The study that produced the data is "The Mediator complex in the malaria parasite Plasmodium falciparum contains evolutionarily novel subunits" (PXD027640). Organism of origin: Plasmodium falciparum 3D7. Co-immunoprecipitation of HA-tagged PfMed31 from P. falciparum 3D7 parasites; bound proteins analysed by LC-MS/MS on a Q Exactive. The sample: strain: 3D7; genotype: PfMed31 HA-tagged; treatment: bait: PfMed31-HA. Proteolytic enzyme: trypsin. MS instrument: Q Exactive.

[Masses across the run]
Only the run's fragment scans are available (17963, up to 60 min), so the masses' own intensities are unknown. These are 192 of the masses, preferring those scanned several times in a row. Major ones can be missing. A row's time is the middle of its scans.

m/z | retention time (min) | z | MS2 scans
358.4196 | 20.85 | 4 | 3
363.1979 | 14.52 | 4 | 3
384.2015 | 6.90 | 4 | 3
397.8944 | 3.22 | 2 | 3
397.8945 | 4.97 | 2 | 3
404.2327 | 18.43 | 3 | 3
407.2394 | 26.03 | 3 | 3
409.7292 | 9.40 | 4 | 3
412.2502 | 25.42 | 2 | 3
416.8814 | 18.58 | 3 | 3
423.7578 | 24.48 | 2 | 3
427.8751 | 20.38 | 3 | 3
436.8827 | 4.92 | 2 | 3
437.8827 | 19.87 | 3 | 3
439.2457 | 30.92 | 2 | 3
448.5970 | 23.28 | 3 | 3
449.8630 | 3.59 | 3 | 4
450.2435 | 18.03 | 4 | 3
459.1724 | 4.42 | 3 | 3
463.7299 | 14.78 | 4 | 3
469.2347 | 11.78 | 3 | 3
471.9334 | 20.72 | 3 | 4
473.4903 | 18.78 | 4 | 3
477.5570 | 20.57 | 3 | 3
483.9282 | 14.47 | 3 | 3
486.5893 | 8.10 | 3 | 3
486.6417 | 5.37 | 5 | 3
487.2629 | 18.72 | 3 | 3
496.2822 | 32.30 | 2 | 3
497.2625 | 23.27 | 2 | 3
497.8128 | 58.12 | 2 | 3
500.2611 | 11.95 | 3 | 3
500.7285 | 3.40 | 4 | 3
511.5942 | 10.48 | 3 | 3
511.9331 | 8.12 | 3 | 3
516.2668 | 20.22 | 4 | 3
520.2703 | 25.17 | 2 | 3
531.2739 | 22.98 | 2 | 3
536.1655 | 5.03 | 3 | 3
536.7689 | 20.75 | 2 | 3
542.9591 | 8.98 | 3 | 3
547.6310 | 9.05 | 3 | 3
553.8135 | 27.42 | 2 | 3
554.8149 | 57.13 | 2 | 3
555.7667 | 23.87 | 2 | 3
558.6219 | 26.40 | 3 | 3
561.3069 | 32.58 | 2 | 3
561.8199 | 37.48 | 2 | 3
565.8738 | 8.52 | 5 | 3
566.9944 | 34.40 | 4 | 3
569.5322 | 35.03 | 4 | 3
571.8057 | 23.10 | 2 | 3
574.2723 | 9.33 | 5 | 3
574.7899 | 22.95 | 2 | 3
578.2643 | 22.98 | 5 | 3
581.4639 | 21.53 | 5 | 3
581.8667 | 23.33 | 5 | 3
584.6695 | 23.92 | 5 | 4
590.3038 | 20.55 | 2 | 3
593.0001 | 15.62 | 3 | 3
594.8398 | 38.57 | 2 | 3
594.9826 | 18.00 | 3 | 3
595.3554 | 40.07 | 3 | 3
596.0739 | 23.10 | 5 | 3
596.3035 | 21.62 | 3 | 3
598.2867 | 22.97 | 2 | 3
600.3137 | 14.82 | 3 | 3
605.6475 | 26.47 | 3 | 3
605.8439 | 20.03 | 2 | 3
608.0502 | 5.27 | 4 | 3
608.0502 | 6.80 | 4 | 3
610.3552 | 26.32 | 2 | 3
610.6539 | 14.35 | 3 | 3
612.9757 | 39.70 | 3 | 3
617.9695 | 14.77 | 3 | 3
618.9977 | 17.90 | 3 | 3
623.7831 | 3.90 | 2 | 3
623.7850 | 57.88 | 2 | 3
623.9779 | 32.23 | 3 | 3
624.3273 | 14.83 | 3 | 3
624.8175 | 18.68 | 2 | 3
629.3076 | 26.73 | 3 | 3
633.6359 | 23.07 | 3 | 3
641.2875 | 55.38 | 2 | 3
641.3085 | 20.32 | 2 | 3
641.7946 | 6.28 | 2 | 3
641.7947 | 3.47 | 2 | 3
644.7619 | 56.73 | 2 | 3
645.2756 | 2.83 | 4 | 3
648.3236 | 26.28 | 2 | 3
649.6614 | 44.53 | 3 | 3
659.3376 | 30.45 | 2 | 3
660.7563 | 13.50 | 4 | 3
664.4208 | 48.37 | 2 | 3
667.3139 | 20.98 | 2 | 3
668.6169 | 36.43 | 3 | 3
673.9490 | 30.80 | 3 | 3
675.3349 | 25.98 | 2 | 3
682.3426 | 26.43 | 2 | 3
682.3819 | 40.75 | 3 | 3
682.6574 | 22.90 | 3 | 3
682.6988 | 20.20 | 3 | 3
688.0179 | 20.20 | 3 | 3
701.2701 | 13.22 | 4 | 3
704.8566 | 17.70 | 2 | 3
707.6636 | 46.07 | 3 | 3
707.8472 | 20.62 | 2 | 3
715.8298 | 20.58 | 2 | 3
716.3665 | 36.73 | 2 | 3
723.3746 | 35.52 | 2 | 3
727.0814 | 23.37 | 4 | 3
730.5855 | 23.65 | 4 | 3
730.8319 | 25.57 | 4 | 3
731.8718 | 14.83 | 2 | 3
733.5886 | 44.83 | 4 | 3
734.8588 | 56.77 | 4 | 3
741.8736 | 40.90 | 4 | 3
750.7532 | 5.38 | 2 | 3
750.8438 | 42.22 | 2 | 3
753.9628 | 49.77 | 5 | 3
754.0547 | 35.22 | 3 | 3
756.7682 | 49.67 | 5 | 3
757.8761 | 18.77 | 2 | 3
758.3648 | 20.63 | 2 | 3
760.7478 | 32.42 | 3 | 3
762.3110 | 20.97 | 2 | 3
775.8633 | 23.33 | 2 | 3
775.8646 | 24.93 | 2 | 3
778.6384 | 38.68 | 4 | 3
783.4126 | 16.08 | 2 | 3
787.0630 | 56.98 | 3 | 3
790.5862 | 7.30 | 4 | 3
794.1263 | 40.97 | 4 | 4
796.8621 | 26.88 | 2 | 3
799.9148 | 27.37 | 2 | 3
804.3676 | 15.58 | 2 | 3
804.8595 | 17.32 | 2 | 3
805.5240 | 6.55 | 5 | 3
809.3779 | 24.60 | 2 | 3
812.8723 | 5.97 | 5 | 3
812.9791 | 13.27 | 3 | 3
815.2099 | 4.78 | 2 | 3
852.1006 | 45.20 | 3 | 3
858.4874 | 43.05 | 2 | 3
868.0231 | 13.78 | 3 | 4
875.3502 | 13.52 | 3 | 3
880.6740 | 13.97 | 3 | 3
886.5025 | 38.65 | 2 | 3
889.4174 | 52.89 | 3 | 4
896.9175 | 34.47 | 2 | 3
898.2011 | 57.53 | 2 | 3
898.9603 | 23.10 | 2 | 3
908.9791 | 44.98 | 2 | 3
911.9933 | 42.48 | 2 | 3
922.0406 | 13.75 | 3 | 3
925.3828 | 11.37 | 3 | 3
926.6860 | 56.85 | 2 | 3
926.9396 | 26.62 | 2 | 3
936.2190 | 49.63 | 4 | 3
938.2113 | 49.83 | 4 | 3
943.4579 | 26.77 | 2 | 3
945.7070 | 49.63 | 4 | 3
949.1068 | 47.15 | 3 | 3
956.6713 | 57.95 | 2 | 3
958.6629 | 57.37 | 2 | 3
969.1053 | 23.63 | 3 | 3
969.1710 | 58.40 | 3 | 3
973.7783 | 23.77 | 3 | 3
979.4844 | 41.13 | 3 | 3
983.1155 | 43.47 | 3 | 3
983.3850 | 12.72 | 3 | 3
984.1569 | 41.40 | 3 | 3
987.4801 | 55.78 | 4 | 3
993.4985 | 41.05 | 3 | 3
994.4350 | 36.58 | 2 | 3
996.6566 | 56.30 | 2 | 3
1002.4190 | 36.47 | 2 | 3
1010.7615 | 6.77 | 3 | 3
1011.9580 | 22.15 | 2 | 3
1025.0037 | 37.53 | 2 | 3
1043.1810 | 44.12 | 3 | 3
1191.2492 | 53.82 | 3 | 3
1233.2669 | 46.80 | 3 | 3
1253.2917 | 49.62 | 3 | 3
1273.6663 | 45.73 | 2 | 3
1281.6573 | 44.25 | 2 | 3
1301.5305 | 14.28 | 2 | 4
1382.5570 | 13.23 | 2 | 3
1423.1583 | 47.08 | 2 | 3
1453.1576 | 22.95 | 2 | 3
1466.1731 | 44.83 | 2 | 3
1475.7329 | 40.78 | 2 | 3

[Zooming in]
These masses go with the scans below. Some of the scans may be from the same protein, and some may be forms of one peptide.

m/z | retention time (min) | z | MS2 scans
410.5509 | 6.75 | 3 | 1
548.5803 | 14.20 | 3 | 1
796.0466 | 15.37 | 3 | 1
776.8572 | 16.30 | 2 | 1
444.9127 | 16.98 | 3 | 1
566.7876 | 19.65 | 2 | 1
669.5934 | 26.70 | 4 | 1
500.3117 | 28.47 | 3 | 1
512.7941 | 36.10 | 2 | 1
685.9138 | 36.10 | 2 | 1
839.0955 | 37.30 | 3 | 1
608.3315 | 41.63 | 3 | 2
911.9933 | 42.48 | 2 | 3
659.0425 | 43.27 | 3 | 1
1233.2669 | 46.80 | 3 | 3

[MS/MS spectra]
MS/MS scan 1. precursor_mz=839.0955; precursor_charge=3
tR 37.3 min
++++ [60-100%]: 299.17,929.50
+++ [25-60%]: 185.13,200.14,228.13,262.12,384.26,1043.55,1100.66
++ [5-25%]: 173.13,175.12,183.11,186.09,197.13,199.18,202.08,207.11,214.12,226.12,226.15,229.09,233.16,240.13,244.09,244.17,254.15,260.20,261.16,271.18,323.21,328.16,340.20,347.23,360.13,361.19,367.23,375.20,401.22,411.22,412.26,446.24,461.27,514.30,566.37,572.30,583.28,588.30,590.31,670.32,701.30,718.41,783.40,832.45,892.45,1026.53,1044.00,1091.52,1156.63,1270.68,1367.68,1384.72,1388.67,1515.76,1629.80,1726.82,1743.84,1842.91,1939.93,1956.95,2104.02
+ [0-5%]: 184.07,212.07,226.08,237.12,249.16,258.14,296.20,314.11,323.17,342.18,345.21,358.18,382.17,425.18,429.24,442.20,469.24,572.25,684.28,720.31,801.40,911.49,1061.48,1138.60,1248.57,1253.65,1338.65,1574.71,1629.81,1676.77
Proposed peptide: LANIFNVNNMNNLNPNKENSLK 99%
Labelled peaks:
184.07 → internal-NS-H2O
185.13 → b2
186.09 → internal-AN
200.14 → internal-NI-CO
202.08 → internal-NS
214.12 → internal-NV
226.08 → internal-EN-H2O
228.13 → internal-NI
229.09 → internal-NN
233.16 → internal-IF-CO
240.13 → internal-KE-H2O
244.09 → internal-EN
258.14 → internal-KE
260.20 → y2
261.16 → internal-IF
262.12 → internal-FN
271.18 → a3
299.17 → b3
328.16 → internal-NVN
340.20 → internal-PNK
342.18 → internal-NNL
347.23 → y3
360.13 → internal-NNM
361.19 → internal-FNV
375.20 → internal-NIF
384.26 → a4
412.26 → b4
442.20 → internal-NVNN
446.24 → internal-ANIF
461.27 → y4
469.24 → internal-PNKE
572.30 → y5-H2O
583.28 → internal-PNKEN
590.31 → y5
670.32 → internal-PNKENS
718.41 → y6
801.40 → y21³⁺
832.45 → y7
911.49 → y8-H2O
929.50 → y8
1026.53 → y9-NH3
1043.55 → y9
1044.00 → y18-NH3²⁺
1156.63 → y10
1253.65 → y11-NH3
1270.68 → y11
1367.68 → y12-NH3
1384.72 → y12
1515.76 → y13
1629.80 → y14
1726.82 → y15-NH3
1743.84 → y15
1842.91 → y16
1939.93 → y17-NH3
1956.95 → y17
2104.02 → y18

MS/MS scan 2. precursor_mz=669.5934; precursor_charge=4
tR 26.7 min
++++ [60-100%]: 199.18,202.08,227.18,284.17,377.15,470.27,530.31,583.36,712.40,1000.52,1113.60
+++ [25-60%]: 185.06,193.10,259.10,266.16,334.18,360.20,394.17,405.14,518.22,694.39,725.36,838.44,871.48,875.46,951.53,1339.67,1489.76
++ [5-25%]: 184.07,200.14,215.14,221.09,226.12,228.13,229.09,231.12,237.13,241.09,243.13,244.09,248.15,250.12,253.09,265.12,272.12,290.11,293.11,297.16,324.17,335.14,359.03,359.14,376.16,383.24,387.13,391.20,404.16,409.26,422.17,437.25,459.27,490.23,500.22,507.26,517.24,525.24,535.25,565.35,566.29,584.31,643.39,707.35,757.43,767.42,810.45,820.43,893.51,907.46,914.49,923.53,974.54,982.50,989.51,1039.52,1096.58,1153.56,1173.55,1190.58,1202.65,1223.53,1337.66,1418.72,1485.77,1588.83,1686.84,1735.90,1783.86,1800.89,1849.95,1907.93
Proposed peptide: SNGYLIGSKHDSILSNNYELSVHK 99%
Labelled peaks:
184.07 → b2-H2O
185.06 → b2-NH3
202.08 → b2
241.09 → b3-H2O
259.10 → b3
266.16 → y2-H2O
284.17 → y2
324.17 → internal-SVH
334.18 → internal-GYL
335.14 → internal-NGY
383.24 → y3
394.17 → a4
404.16 → b4-H2O
405.14 → b4-NH3
422.17 → b4
437.25 → internal-LSVH
470.27 → y4
507.26 → a5
517.24 → b5-H2O
518.22 → b5-NH3
535.25 → b5
565.35 → y5-H2O
583.36 → y5
694.39 → y6-H2O
712.40 → y6
875.46 → y7
989.51 → y8
1173.55 → y10-NH3
1190.58 → y10
1485.77 → b14
1686.84 → b16
1783.86 → b17-NH3
1800.89 → b17
Probably co-isolated: ILIENNIAVGQR, charge 2, m/z 670.39; its peaks: b2 227.18, y3 360.20, y4 459.27, y5 530.31, y6 643.39, y7 757.43, y8 871.48, y9 1000.52, y10 1113.60

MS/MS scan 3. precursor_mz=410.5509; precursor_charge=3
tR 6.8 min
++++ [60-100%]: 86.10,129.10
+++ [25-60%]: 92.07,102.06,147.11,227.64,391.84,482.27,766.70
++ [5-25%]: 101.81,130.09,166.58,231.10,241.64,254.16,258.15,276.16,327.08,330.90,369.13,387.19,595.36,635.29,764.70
Proposed peptide: PRVELTEEEK 99%
Labelled peaks:
86.10 → imm L/I
102.06 → imm E
129.10 → y1-H2O
130.09 → y1-NH3
147.11 → y1
231.10 → internal-TE
241.64 → b4²⁺
254.16 → b2
258.15 → y2-H2O
276.16 → y2
387.19 → y3-H2O
482.27 → b4
595.36 → b5
635.29 → y5

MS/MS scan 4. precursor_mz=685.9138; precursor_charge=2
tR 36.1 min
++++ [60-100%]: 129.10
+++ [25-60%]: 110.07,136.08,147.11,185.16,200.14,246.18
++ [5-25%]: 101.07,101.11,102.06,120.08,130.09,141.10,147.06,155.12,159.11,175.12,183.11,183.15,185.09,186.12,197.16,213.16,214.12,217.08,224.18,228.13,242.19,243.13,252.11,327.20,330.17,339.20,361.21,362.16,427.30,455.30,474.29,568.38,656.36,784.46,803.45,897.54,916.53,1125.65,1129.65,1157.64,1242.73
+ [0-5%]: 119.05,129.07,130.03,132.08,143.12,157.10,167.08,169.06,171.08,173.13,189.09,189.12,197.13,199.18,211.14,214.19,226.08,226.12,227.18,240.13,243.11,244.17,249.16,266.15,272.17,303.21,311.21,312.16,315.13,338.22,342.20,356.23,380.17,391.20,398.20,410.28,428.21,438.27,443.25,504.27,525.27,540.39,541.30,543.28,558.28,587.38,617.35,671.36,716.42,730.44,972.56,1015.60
Proposed peptide: KLNVISEIIDVK 99%
Labelled peaks:
101.11 → a1
102.06 → imm E
129.10 → y1-H2O
130.09 → y1-NH3
147.11 → y1
214.19 → a2
224.18 → b2-H2O
242.19 → b2
246.18 → y2
312.16 → internal-ISE-H2O
327.20 → internal-LNV
330.17 → internal-ISE
338.22 → b3-H2O
339.20 → b3-NH3
342.20 → internal-IID
356.23 → b3
361.21 → y3
427.30 → a4
438.27 → b4-NH3
443.25 → internal-ISEI
455.30 → b4
474.29 → y4
540.39 → a5
568.38 → b5
587.38 → y5
716.42 → y6
784.46 → b7
803.45 → y7
897.54 → b8
916.53 → y8
1015.60 → y9
1125.65 → b10
1129.65 → y10
1242.73 → y11

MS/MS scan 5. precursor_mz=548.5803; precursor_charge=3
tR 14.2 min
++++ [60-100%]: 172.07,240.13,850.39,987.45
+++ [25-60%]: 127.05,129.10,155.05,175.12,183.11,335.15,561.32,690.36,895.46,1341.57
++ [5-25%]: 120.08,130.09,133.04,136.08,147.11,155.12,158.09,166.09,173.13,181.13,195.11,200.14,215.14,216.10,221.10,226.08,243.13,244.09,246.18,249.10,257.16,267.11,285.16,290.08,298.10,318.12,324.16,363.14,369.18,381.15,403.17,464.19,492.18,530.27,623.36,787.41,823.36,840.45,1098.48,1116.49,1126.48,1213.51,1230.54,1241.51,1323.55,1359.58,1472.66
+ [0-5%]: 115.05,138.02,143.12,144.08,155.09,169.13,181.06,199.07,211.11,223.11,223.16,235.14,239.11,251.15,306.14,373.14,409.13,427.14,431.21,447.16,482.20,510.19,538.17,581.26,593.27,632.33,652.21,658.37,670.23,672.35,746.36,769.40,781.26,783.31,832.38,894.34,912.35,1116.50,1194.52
Proposed peptide: GNIENEHC[Carbamidomethyl]ELIC[Carbamidomethyl]R 99%
Labelled peaks:
133.04 → imm C(cam)
144.08 → a2
155.05 → b2-NH3
158.09 → y1-NH3
172.07 → b2
175.12 → y1
215.14 → internal-IE-CO
216.10 → internal-EN-CO
226.08 → internal-EN-H2O
239.11 → internal-EH-CO
243.13 → internal-IE
244.09 → internal-EN
249.10 → internal-EH-H2O
257.16 → a3
267.11 → internal-EH
285.16 → b3
290.08 → internal-C[Carbamidomethyl]E
298.10 → internal-HC[Carbamidomethyl]
318.12 → y2-NH3
335.15 → y2
363.14 → internal-NEH-H2O
373.14 → internal-ENE
381.15 → internal-NEH
403.17 → internal-C[Carbamidomethyl]EL
409.13 → internal-EHC[Carbamidomethyl]-H2O
427.14 → internal-EHC[Carbamidomethyl]
431.21 → y3-NH3
510.19 → internal-ENEH
561.32 → y4
672.35 → y5-H2O
690.36 → y5
832.38 → y6-H2O
850.39 → y6
987.45 → y7
1098.48 → y8-H2O
1116.49 → y8
1213.51 → y9-NH3
1230.54 → y9
1341.57 → y10-H2O
1359.58 → y10
1472.66 → y11

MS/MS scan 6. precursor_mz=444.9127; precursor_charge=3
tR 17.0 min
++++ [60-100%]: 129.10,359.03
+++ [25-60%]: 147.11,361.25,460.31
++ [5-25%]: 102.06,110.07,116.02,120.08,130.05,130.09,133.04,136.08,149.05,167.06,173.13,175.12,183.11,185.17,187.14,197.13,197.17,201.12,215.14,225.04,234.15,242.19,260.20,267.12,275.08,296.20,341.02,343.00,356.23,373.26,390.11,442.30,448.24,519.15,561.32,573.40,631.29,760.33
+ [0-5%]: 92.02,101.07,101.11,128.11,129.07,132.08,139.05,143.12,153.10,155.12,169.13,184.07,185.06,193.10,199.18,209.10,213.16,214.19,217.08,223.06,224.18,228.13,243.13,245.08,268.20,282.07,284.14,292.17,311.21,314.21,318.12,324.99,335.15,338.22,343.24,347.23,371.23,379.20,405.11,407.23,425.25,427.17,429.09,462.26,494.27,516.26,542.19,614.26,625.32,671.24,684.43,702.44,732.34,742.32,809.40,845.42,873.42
Proposed peptide: KINC[Carbamidomethyl]DEIVTLK 99%
Labelled peaks:
101.11 → a1
102.06 → imm E
129.10 → y1-H2O
130.09 → y1-NH3
133.04 → imm C(cam)
147.11 → y1
214.19 → a2
224.18 → b2-H2O
242.19 → b2
260.20 → y2
296.20 → internal-IVT-H2O
314.21 → internal-IVT
338.22 → b3-H2O
343.24 → y3-H2O
356.23 → b3
361.25 → y3
390.11 → internal-NC[Carbamidomethyl]D
405.11 → internal-C[Carbamidomethyl]DE
442.30 → y4-H2O
460.31 → y4
516.26 → b4
519.15 → internal-NC[Carbamidomethyl]DE
573.40 → y5
614.26 → b5-NH3
631.29 → b5
684.43 → y6-H2O
702.44 → y6
732.34 → a6
742.32 → b6-H2O
760.33 → b6
845.42 → a7
873.42 → b7

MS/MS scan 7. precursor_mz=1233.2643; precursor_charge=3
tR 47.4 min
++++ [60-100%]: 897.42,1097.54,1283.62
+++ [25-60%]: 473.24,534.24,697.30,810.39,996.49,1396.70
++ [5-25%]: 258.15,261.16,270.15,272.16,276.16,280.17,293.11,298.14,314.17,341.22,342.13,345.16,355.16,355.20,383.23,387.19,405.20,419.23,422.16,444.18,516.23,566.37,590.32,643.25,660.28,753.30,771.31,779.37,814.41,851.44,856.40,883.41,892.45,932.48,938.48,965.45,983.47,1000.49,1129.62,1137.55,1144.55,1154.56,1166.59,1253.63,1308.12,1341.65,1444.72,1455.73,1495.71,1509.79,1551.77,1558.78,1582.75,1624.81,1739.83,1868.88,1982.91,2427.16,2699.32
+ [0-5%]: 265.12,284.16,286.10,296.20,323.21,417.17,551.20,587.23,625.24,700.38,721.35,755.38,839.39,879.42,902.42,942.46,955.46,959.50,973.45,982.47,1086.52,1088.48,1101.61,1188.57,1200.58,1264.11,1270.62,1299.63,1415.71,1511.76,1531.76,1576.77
Proposed peptide: WGTGSGNQLVTAVTTNKNEDDLLWTVSLYEEEK 99%
Labelled peaks:
258.15 → y2-H2O
265.12 → internal-YE-CO
272.16 → internal-VTA
276.16 → y2
293.11 → internal-YE
341.22 → internal-QLV
345.16 → b3
387.19 → y3-H2O
405.20 → y3
422.16 → internal-YEE
516.23 → y4-H2O
534.24 → y4
551.20 → internal-YEEE
643.25 → b7-NH3
660.28 → b7
697.30 → y5
771.31 → b8-NH3
810.39 → y6
883.41 → b9-H2O
897.42 → y7
982.47 → b10-H2O
983.47 → b10-NH3
996.49 → y8
1000.49 → b10
1097.54 → y9
1154.56 → b12-H2O
1253.63 → b13-H2O
1283.62 → y10
1396.70 → y11
1444.72 → b27²⁺
1455.73 → y25²⁺
1509.79 → y12
1624.81 → y13
1739.83 → y14
1868.88 → y15
2427.16 → y20

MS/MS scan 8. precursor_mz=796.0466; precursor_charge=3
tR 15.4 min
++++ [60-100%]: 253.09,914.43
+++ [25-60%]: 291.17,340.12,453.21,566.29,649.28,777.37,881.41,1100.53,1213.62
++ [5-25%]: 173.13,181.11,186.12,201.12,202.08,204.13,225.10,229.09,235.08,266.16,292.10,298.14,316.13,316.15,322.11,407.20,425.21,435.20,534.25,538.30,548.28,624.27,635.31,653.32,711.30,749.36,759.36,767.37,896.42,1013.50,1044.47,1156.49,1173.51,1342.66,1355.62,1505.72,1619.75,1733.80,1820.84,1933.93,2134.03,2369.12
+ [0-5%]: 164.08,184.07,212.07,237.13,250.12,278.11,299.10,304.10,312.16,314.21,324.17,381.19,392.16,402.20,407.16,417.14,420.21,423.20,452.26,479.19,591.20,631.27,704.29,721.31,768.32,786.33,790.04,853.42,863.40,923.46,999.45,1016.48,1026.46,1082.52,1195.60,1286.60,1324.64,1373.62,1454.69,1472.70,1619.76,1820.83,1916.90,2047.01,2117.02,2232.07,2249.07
Proposed peptide: HDSILSNNYELSVHKDNESGK 99%
Labelled peaks:
173.13 → internal-SI-CO
184.07 → internal-SN-H2O
186.12 → y2-H2O
201.12 → internal-SI
202.08 → internal-SN
204.13 → y2
225.10 → a2
229.09 → internal-NN
235.08 → b2-H2O
237.13 → internal-VH
250.12 → internal-NY-CO
253.09 → b2
266.16 → internal-HK
278.11 → internal-NY
291.17 → y3
298.14 → internal-DSI-H2O
314.21 → internal-SIL
316.13 → internal-SNN
316.15 → internal-DSI
322.11 → b3-H2O
324.17 → internal-SVH
340.12 → b3
381.19 → internal-HKD
392.16 → internal-NNY
402.20 → y4-H2O
407.16 → internal-NYE
420.21 → y4
425.21 → a4
435.20 → b4-H2O
452.26 → internal-SVHK
453.21 → b4
479.19 → internal-SNNY
534.25 → y5
538.30 → a5
548.28 → b5-H2O
566.29 → b5
631.27 → y6-H2O
635.31 → b6-H2O
649.28 → y6
653.32 → b6
749.36 → b7-H2O
759.36 → y7-H2O
767.37 → b7
777.37 → y7
790.04 → prec-H2O³⁺
853.42 → a8
863.40 → b8-H2O
881.41 → b8
896.42 → y8-H2O
914.43 → y8
1013.50 → y9
1016.48 → a9
1026.46 → b9-H2O
1044.47 → b9
1082.52 → y10-H2O
1100.53 → y10
1156.49 → b10-NH3
1173.51 → b10
1195.60 → y11-H2O
1213.62 → y11
1286.60 → b11
1324.64 → y12-H2O
1342.66 → y12
1355.62 → b12-H2O
1373.62 → b12
1454.69 → b13-H2O
1472.70 → b13
1505.72 → y13
1619.76 → y14
1733.80 → y15
1820.84 → y16
1916.90 → y17-NH3
1933.93 → y17
2047.01 → y18
2117.02 → y19-NH3
2134.03 → y19
2249.07 → y20

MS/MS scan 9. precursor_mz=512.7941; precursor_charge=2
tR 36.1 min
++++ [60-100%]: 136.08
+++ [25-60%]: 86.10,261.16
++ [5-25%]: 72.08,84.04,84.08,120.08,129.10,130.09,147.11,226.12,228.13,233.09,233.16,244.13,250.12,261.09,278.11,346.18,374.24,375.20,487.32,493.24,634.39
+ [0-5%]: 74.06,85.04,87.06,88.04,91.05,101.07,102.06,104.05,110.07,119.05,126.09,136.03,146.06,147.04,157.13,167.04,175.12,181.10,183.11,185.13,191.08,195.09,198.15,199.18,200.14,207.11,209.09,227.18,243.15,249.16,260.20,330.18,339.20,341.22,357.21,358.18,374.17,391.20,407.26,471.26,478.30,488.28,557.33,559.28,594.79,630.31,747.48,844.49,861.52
Proposed peptide: YNLFIINK 99%
Labelled peaks:
84.08 → imm K-NH3
86.10 → imm L/I
87.06 → imm N
120.08 → imm F
129.10 → y1-H2O
130.09 → y1-NH3
136.08 → imm Y
147.11 → y1
199.18 → internal-II-CO
200.14 → internal-NL-CO
227.18 → internal-II
228.13 → internal-NL
243.15 → y2-H2O
244.13 → y2-NH3
250.12 → a2
261.09 → b2-NH3
261.16 → y2
278.11 → b2
341.22 → internal-IIN
357.21 → y3-NH3
374.17 → b3-NH3
374.24 → y3
375.20 → internal-NLF
391.20 → b3
487.32 → y4
488.28 → internal-NLFI
634.39 → y5
747.48 → y6
844.49 → y7-NH3
861.52 → y7

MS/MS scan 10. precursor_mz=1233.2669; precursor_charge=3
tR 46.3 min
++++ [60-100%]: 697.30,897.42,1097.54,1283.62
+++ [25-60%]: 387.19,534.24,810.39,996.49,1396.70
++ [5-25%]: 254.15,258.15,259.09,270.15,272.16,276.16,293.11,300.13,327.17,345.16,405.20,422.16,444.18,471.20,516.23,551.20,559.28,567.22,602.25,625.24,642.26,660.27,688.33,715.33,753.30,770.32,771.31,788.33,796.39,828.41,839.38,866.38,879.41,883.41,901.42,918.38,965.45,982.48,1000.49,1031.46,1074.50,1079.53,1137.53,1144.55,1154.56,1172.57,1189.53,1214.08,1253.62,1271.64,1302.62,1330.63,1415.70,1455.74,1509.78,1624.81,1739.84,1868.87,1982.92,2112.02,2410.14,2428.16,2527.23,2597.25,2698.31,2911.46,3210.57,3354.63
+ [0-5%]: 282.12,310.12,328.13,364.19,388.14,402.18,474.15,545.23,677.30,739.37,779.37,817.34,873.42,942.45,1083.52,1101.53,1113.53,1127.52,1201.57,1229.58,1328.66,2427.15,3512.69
Same precursor as scan 7. Recurring here: scan 7's y10, y11, y12, y13, y14, y15, y20 and y25²⁺.
Proposed peptide: WGTGSGNQLVTAVTTNKNEDDLLWTVSLYEEEK 98%
Labelled peaks:
254.15 → internal-VTA-H2O
258.15 → y2-H2O
259.09 → internal-EE
272.16 → internal-VTA
276.16 → y2
293.11 → internal-YE
300.13 → internal-GNQ
345.16 → b3
364.19 → internal-SLY
387.19 → y3-H2O
388.14 → internal-EEE
402.18 → b4
405.20 → y3
422.16 → internal-YEE
471.20 → b5-H2O
474.15 → internal-NEDD
516.23 → y4-H2O
534.24 → y4
551.20 → internal-YEEE
642.26 → b7-H2O
660.27 → b7
697.30 → y5
770.32 → b8-H2O
771.31 → b8-NH3
788.33 → b8
810.39 → y6
873.42 → a9
879.41 → y7-H2O
883.41 → b9-H2O
897.42 → y7
901.42 → b9
982.48 → b10-H2O
996.49 → y8
1000.49 → b10
1079.53 → y9-H2O
1083.52 → b11-H2O
1097.54 → y9
1101.53 → b11
1154.56 → b12-H2O
1172.57 → b12
1214.08 → y20²⁺
1253.62 → b13-H2O
1271.64 → b13
1283.62 → y10
1396.70 → y11
1455.74 → y25²⁺
1509.78 → y12
1624.81 → y13
1739.84 → y14
1868.87 → y15
1982.92 → y16
2410.14 → y20-NH3
2427.15 → y20
2597.25 → y22
2698.31 → y23

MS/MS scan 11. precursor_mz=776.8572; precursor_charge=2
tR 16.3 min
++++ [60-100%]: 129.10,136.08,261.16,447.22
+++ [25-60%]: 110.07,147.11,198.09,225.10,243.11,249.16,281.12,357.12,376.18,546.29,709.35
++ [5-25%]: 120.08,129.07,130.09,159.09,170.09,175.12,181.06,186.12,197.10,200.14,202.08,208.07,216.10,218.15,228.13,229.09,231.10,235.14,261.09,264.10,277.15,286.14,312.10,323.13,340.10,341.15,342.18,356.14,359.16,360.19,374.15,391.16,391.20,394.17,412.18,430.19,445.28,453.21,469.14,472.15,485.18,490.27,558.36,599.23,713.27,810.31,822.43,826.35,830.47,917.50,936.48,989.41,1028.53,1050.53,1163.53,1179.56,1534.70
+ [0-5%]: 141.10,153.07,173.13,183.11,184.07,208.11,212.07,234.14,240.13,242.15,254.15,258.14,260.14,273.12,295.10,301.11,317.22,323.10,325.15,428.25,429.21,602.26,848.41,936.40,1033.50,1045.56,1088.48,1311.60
Proposed peptide: QNMENNIYVADNK 99%
Labelled peaks:
129.10 → y1-H2O
130.09 → y1-NH3
136.08 → imm Y
147.11 → y1
200.14 → internal-NI-CO
225.10 → b2-H2O
228.13 → internal-NI
229.09 → internal-NN
243.11 → b2
261.09 → internal-ME
261.16 → y2
286.14 → internal-VAD
301.11 → internal-ADN
342.18 → internal-NNI
356.14 → b3-H2O
357.12 → b3-NH3
359.16 → y3-NH3
374.15 → b3
376.18 → y3
391.20 → internal-NIY
429.21 → y4-H2O
430.19 → y4-NH3
447.22 → y4
485.18 → b4-H2O
490.27 → internal-NIYV
546.29 → y5
599.23 → b5-H2O
709.35 → y6
713.27 → b6-H2O
822.43 → y7
826.35 → b7-H2O
936.48 → y8
989.41 → b8-H2O
1033.50 → y9-NH3
1050.53 → y9
1088.48 → b9-H2O
1179.56 → y10
Probably co-isolated: YITEQSGSQIQVAK, charge 2, m/z 776.41; its peaks: y2 218.15, b2 277.15, y3 317.22, y4 445.28, y5 558.36, y8 830.47, y9 917.50, y10 1045.56

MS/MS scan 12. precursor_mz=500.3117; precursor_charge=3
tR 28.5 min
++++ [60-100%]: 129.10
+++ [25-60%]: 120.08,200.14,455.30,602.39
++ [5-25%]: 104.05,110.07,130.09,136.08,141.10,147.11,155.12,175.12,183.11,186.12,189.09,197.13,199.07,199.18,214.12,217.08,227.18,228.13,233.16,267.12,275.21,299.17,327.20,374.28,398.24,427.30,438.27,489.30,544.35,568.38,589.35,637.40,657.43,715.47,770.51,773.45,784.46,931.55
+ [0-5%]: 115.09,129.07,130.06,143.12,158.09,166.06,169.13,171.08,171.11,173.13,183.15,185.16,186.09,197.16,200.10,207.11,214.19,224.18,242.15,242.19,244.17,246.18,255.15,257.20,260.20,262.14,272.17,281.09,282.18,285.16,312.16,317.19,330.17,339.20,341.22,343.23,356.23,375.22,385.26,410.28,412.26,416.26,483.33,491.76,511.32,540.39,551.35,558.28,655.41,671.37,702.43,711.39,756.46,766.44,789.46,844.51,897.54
Compared with scan 4, the neutral mass is about 128.10 Da heavier. Shared peaks include that scan's b2, b3, b4, b5, b7, b8 and y1. Moved by the same mass: scan 4's y2 to 374.28 (y3 here), y3 to 489.30 (y4 here), y4 to 602.39 (y5 here), y5 to 715.47 (y6 here), y6 to 844.51 (y7 here).
Proposed peptide: KLNVISEIIDVKK 99%
Labelled peaks:
129.10 → y1-H2O
130.09 → y1-NH3
147.11 → y1
214.19 → a2
224.18 → b2-H2O
242.19 → b2
257.20 → y2-H2O
275.21 → y2
312.16 → internal-ISE-H2O
327.20 → internal-LNV
330.17 → internal-ISE
339.20 → b3-NH3
356.23 → b3
374.28 → y3
427.30 → a4
438.27 → b4-NH3
455.30 → b4
489.30 → y4
540.39 → a5
551.35 → b5-NH3
568.38 → b5
602.39 → y5
637.40 → b6-H2O
655.41 → b6
715.47 → y6
756.46 → a7
766.44 → b7-H2O
784.46 → b7
844.51 → y7
897.54 → b8
931.55 → y8

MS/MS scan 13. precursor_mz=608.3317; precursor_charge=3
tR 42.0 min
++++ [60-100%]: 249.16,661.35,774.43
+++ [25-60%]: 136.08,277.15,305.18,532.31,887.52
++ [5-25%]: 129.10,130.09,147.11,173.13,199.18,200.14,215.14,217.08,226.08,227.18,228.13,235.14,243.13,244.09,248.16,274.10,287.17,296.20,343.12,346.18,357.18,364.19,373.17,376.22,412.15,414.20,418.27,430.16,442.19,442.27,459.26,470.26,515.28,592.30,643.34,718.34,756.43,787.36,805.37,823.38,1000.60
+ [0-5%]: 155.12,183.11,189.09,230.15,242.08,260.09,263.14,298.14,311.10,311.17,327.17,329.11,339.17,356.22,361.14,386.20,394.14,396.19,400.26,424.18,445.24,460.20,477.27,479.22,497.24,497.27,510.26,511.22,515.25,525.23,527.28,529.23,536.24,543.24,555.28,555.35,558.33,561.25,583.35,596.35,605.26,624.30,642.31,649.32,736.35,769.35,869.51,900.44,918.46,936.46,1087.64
Proposed peptide: LYVTDGSSIILENIGTK 99%
Labelled peaks:
129.10 → y1-H2O
130.09 → y1-NH3
136.08 → imm Y
147.11 → y1
189.09 → internal-TD-CO
199.18 → internal-II-CO
200.14 → internal-NI-CO
215.14 → internal-LE-CO
217.08 → internal-TD
226.08 → internal-EN-H2O
227.18 → internal-II
228.13 → internal-NI
230.15 → y2-H2O
235.14 → internal-YV-CO
242.08 → internal-DGS-H2O
243.13 → internal-LE
244.09 → internal-EN
248.16 → y2
249.16 → a2
260.09 → internal-DGS
263.14 → internal-YV
274.10 → internal-TDG
277.15 → b2
287.17 → y3-H2O
305.18 → y3
339.17 → internal-LEN-H2O
346.18 → internal-YVT-H2O
356.22 → internal-ILE
357.18 → internal-LEN
361.14 → internal-TDGS
364.19 → internal-YVT
373.17 → internal-VTDG
376.22 → b3
386.20 → internal-NIGT
400.26 → y4-H2O
414.20 → internal-ENIG
418.27 → y4
459.26 → b4-H2O
470.26 → internal-ILEN
477.27 → b4
479.22 → internal-YVTD
515.28 → y5-NH3
532.31 → y5
592.30 → b5
643.34 → y6-H2O
649.32 → b6
661.35 → y6
718.34 → b7-H2O
736.35 → b7
756.43 → y7-H2O
774.43 → y7
805.37 → b8-H2O
823.38 → b8
869.51 → y8-H2O
887.52 → y8
918.46 → b9-H2O
936.46 → b9
1000.60 → y9
1087.64 → y10

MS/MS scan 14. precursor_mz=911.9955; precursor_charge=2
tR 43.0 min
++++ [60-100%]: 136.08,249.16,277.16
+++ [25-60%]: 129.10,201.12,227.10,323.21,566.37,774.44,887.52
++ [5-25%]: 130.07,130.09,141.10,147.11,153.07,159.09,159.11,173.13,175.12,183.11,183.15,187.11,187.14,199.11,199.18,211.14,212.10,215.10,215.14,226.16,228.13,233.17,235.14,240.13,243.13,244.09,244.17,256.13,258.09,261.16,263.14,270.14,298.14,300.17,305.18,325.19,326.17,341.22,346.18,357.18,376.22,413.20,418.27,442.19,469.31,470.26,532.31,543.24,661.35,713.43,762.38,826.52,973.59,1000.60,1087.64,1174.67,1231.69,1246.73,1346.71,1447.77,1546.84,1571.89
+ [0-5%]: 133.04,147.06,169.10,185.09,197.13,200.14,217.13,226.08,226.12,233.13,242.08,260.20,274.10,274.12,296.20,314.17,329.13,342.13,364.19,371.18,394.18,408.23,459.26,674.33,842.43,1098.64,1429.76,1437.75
Same neutral mass as scan 13, at another charge. Shared peaks include scan 13's y3, y4, y5, y6, y7, y8, y9 and y10.
Proposed peptide: LYVTDGSSIILENIGTK 99%
Labelled peaks:
129.10 → y1-H2O
130.09 → y1-NH3
136.08 → imm Y
147.11 → y1
173.13 → internal-VT-CO
183.11 → internal-VT-H2O
200.14 → internal-NI-CO
201.12 → internal-VT
215.14 → internal-LE-CO
226.08 → internal-EN-H2O
228.13 → internal-NI
235.14 → internal-YV-CO
243.13 → internal-LE
244.09 → internal-EN
249.16 → a2
263.14 → internal-YV
274.10 → internal-TDG
277.16 → b2
305.18 → y3
346.18 → internal-YVT-H2O
357.18 → internal-LEN
364.19 → internal-YVT
376.22 → b3
418.27 → y4
459.26 → b4-H2O
470.26 → internal-ILEN
532.31 → y5
661.35 → y6
774.44 → y7
887.52 → y8
1000.60 → y9
1087.64 → y10
1174.67 → y11
1231.69 → y12
1346.71 → y13
1429.76 → y14-H2O
1447.77 → y14
1546.84 → y15

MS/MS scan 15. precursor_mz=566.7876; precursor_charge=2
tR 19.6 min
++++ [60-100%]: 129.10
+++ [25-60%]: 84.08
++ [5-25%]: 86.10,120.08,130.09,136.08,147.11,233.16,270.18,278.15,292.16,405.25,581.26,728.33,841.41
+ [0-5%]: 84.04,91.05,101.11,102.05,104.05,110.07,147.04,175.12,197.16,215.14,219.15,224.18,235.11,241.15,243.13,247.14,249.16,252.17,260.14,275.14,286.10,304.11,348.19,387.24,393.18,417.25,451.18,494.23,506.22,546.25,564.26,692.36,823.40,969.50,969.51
Proposed peptide: YKLFSTDMK 99%
Labelled peaks:
84.08 → imm K-NH3
86.10 → imm L/I
101.11 → imm K
104.05 → imm M
120.08 → imm F
129.10 → y1-H2O
130.09 → y1-NH3
136.08 → imm Y
147.11 → y1
235.11 → internal-FS
260.14 → y2-H2O
275.14 → b2-NH3
278.15 → y2
286.10 → internal-STD-H2O
292.16 → b2
304.11 → internal-STD
348.19 → internal-LFS
387.24 → b3-H2O
393.18 → y3
405.25 → b3
451.18 → internal-FSTD
494.23 → y4
581.26 → y5
728.33 → y6
823.40 → y7-H2O
841.41 → y7
969.51 → y8

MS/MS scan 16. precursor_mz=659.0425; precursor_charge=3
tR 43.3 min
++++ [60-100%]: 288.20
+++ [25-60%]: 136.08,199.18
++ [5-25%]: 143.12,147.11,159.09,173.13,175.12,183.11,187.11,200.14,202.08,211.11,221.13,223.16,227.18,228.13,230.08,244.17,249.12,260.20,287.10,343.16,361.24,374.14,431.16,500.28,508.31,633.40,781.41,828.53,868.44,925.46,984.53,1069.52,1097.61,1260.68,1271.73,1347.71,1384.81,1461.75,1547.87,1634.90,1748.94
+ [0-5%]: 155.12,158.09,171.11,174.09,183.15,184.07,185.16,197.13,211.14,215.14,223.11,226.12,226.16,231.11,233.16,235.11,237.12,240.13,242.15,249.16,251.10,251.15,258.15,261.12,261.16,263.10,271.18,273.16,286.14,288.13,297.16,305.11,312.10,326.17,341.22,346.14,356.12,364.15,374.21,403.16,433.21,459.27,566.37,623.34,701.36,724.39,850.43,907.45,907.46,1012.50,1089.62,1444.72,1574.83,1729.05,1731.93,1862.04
Proposed peptide: ILNSYIQNLFIRPDIR 99%
Labelled peaks:
136.08 → imm Y
158.09 → y1-NH3
175.12 → y1
199.18 → a2
227.18 → b2
271.18 → y2-NH3
288.20 → y2
326.17 → internal-PDI
341.22 → b3
500.28 → y4
1271.73 → y10
1384.81 → y11
1547.87 → y12
1634.90 → y13
1731.93 → y14-NH3
1748.94 → y14
1862.04 → y15

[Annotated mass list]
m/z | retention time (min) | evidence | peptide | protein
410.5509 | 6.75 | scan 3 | PRVELTEEEK | 60S ribosomal protein L14, putative (Q8ILE8)
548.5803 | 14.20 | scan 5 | GNIENEHC[Carbamidomethyl]ELIC[Carbamidomethyl]R | FHA domain-containing protein (Q8ILR0)
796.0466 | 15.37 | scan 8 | HDSILSNNYELSVHKDNESGK | Dolichyl-phosphate-mannose--protein mannosyltransferase, putative (Q8IJT8)
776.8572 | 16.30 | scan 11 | QNMENNIYVADNK | FHA domain-containing protein (Q8ILR0)
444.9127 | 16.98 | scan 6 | KINC[Carbamidomethyl]DEIVTLK | Dolichyl-phosphate-mannose--protein mannosyltransferase, putative (Q8IJT8)
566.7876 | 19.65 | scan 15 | YKLFSTDMK | Dolichyl-phosphate-mannose--protein mannosyltransferase, putative (Q8IJT8)
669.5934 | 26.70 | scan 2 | SNGYLIGSKHDSILSNNYELSVHK | Dolichyl-phosphate-mannose--protein mannosyltransferase, putative (Q8IJT8)
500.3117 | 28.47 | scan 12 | KLNVISEIIDVKK | FHA domain-containing protein (Q8ILR0)
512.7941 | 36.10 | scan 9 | YNLFIINK | FHA domain-containing protein (Q8ILR0)
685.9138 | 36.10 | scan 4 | KLNVISEIIDVK | FHA domain-containing protein (Q8ILR0)
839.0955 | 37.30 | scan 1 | LANIFNVNNMNNLNPNKENSLK | FHA domain-containing protein (Q8ILR0)
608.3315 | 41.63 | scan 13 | LYVTDGSSIILENIGTK | Dolichyl-phosphate-mannose--protein mannosyltransferase, putative (Q8IJT8)
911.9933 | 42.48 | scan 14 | LYVTDGSSIILENIGTK | Dolichyl-phosphate-mannose--protein mannosyltransferase, putative (Q8IJT8)
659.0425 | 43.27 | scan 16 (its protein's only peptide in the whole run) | ILNSYIQNLFIRPDIR | Phosphoinositide-binding protein, putative (Q8IC26) (rests on one peptide)
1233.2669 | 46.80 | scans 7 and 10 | WGTGSGNQLVTAVTTNKNEDDLLWTVSLYEEEK | Dolichyl-phosphate-mannose--protein mannosyltransferase, putative (Q8IJT8)

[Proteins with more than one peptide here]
- Scans 1, 4, 5, 9, 11 and 12: 6 peptides of FHA domain-containing protein (PF3D7_1419000, Q8ILR0). These scans cover residues 315-327, 359-371, 389-401, 420-427 and 476-497 of its 1166 residues.
- Scans 2, 6, 7, 8, 10, 13, 14 and 15: 6 peptides of Dolichyl-phosphate-mannose--protein mannosyltransferase, putative (PF3D7_1010700, Q8IJT8). These scans cover residues 23-81, 87-97 and 101-130 of its 223 residues.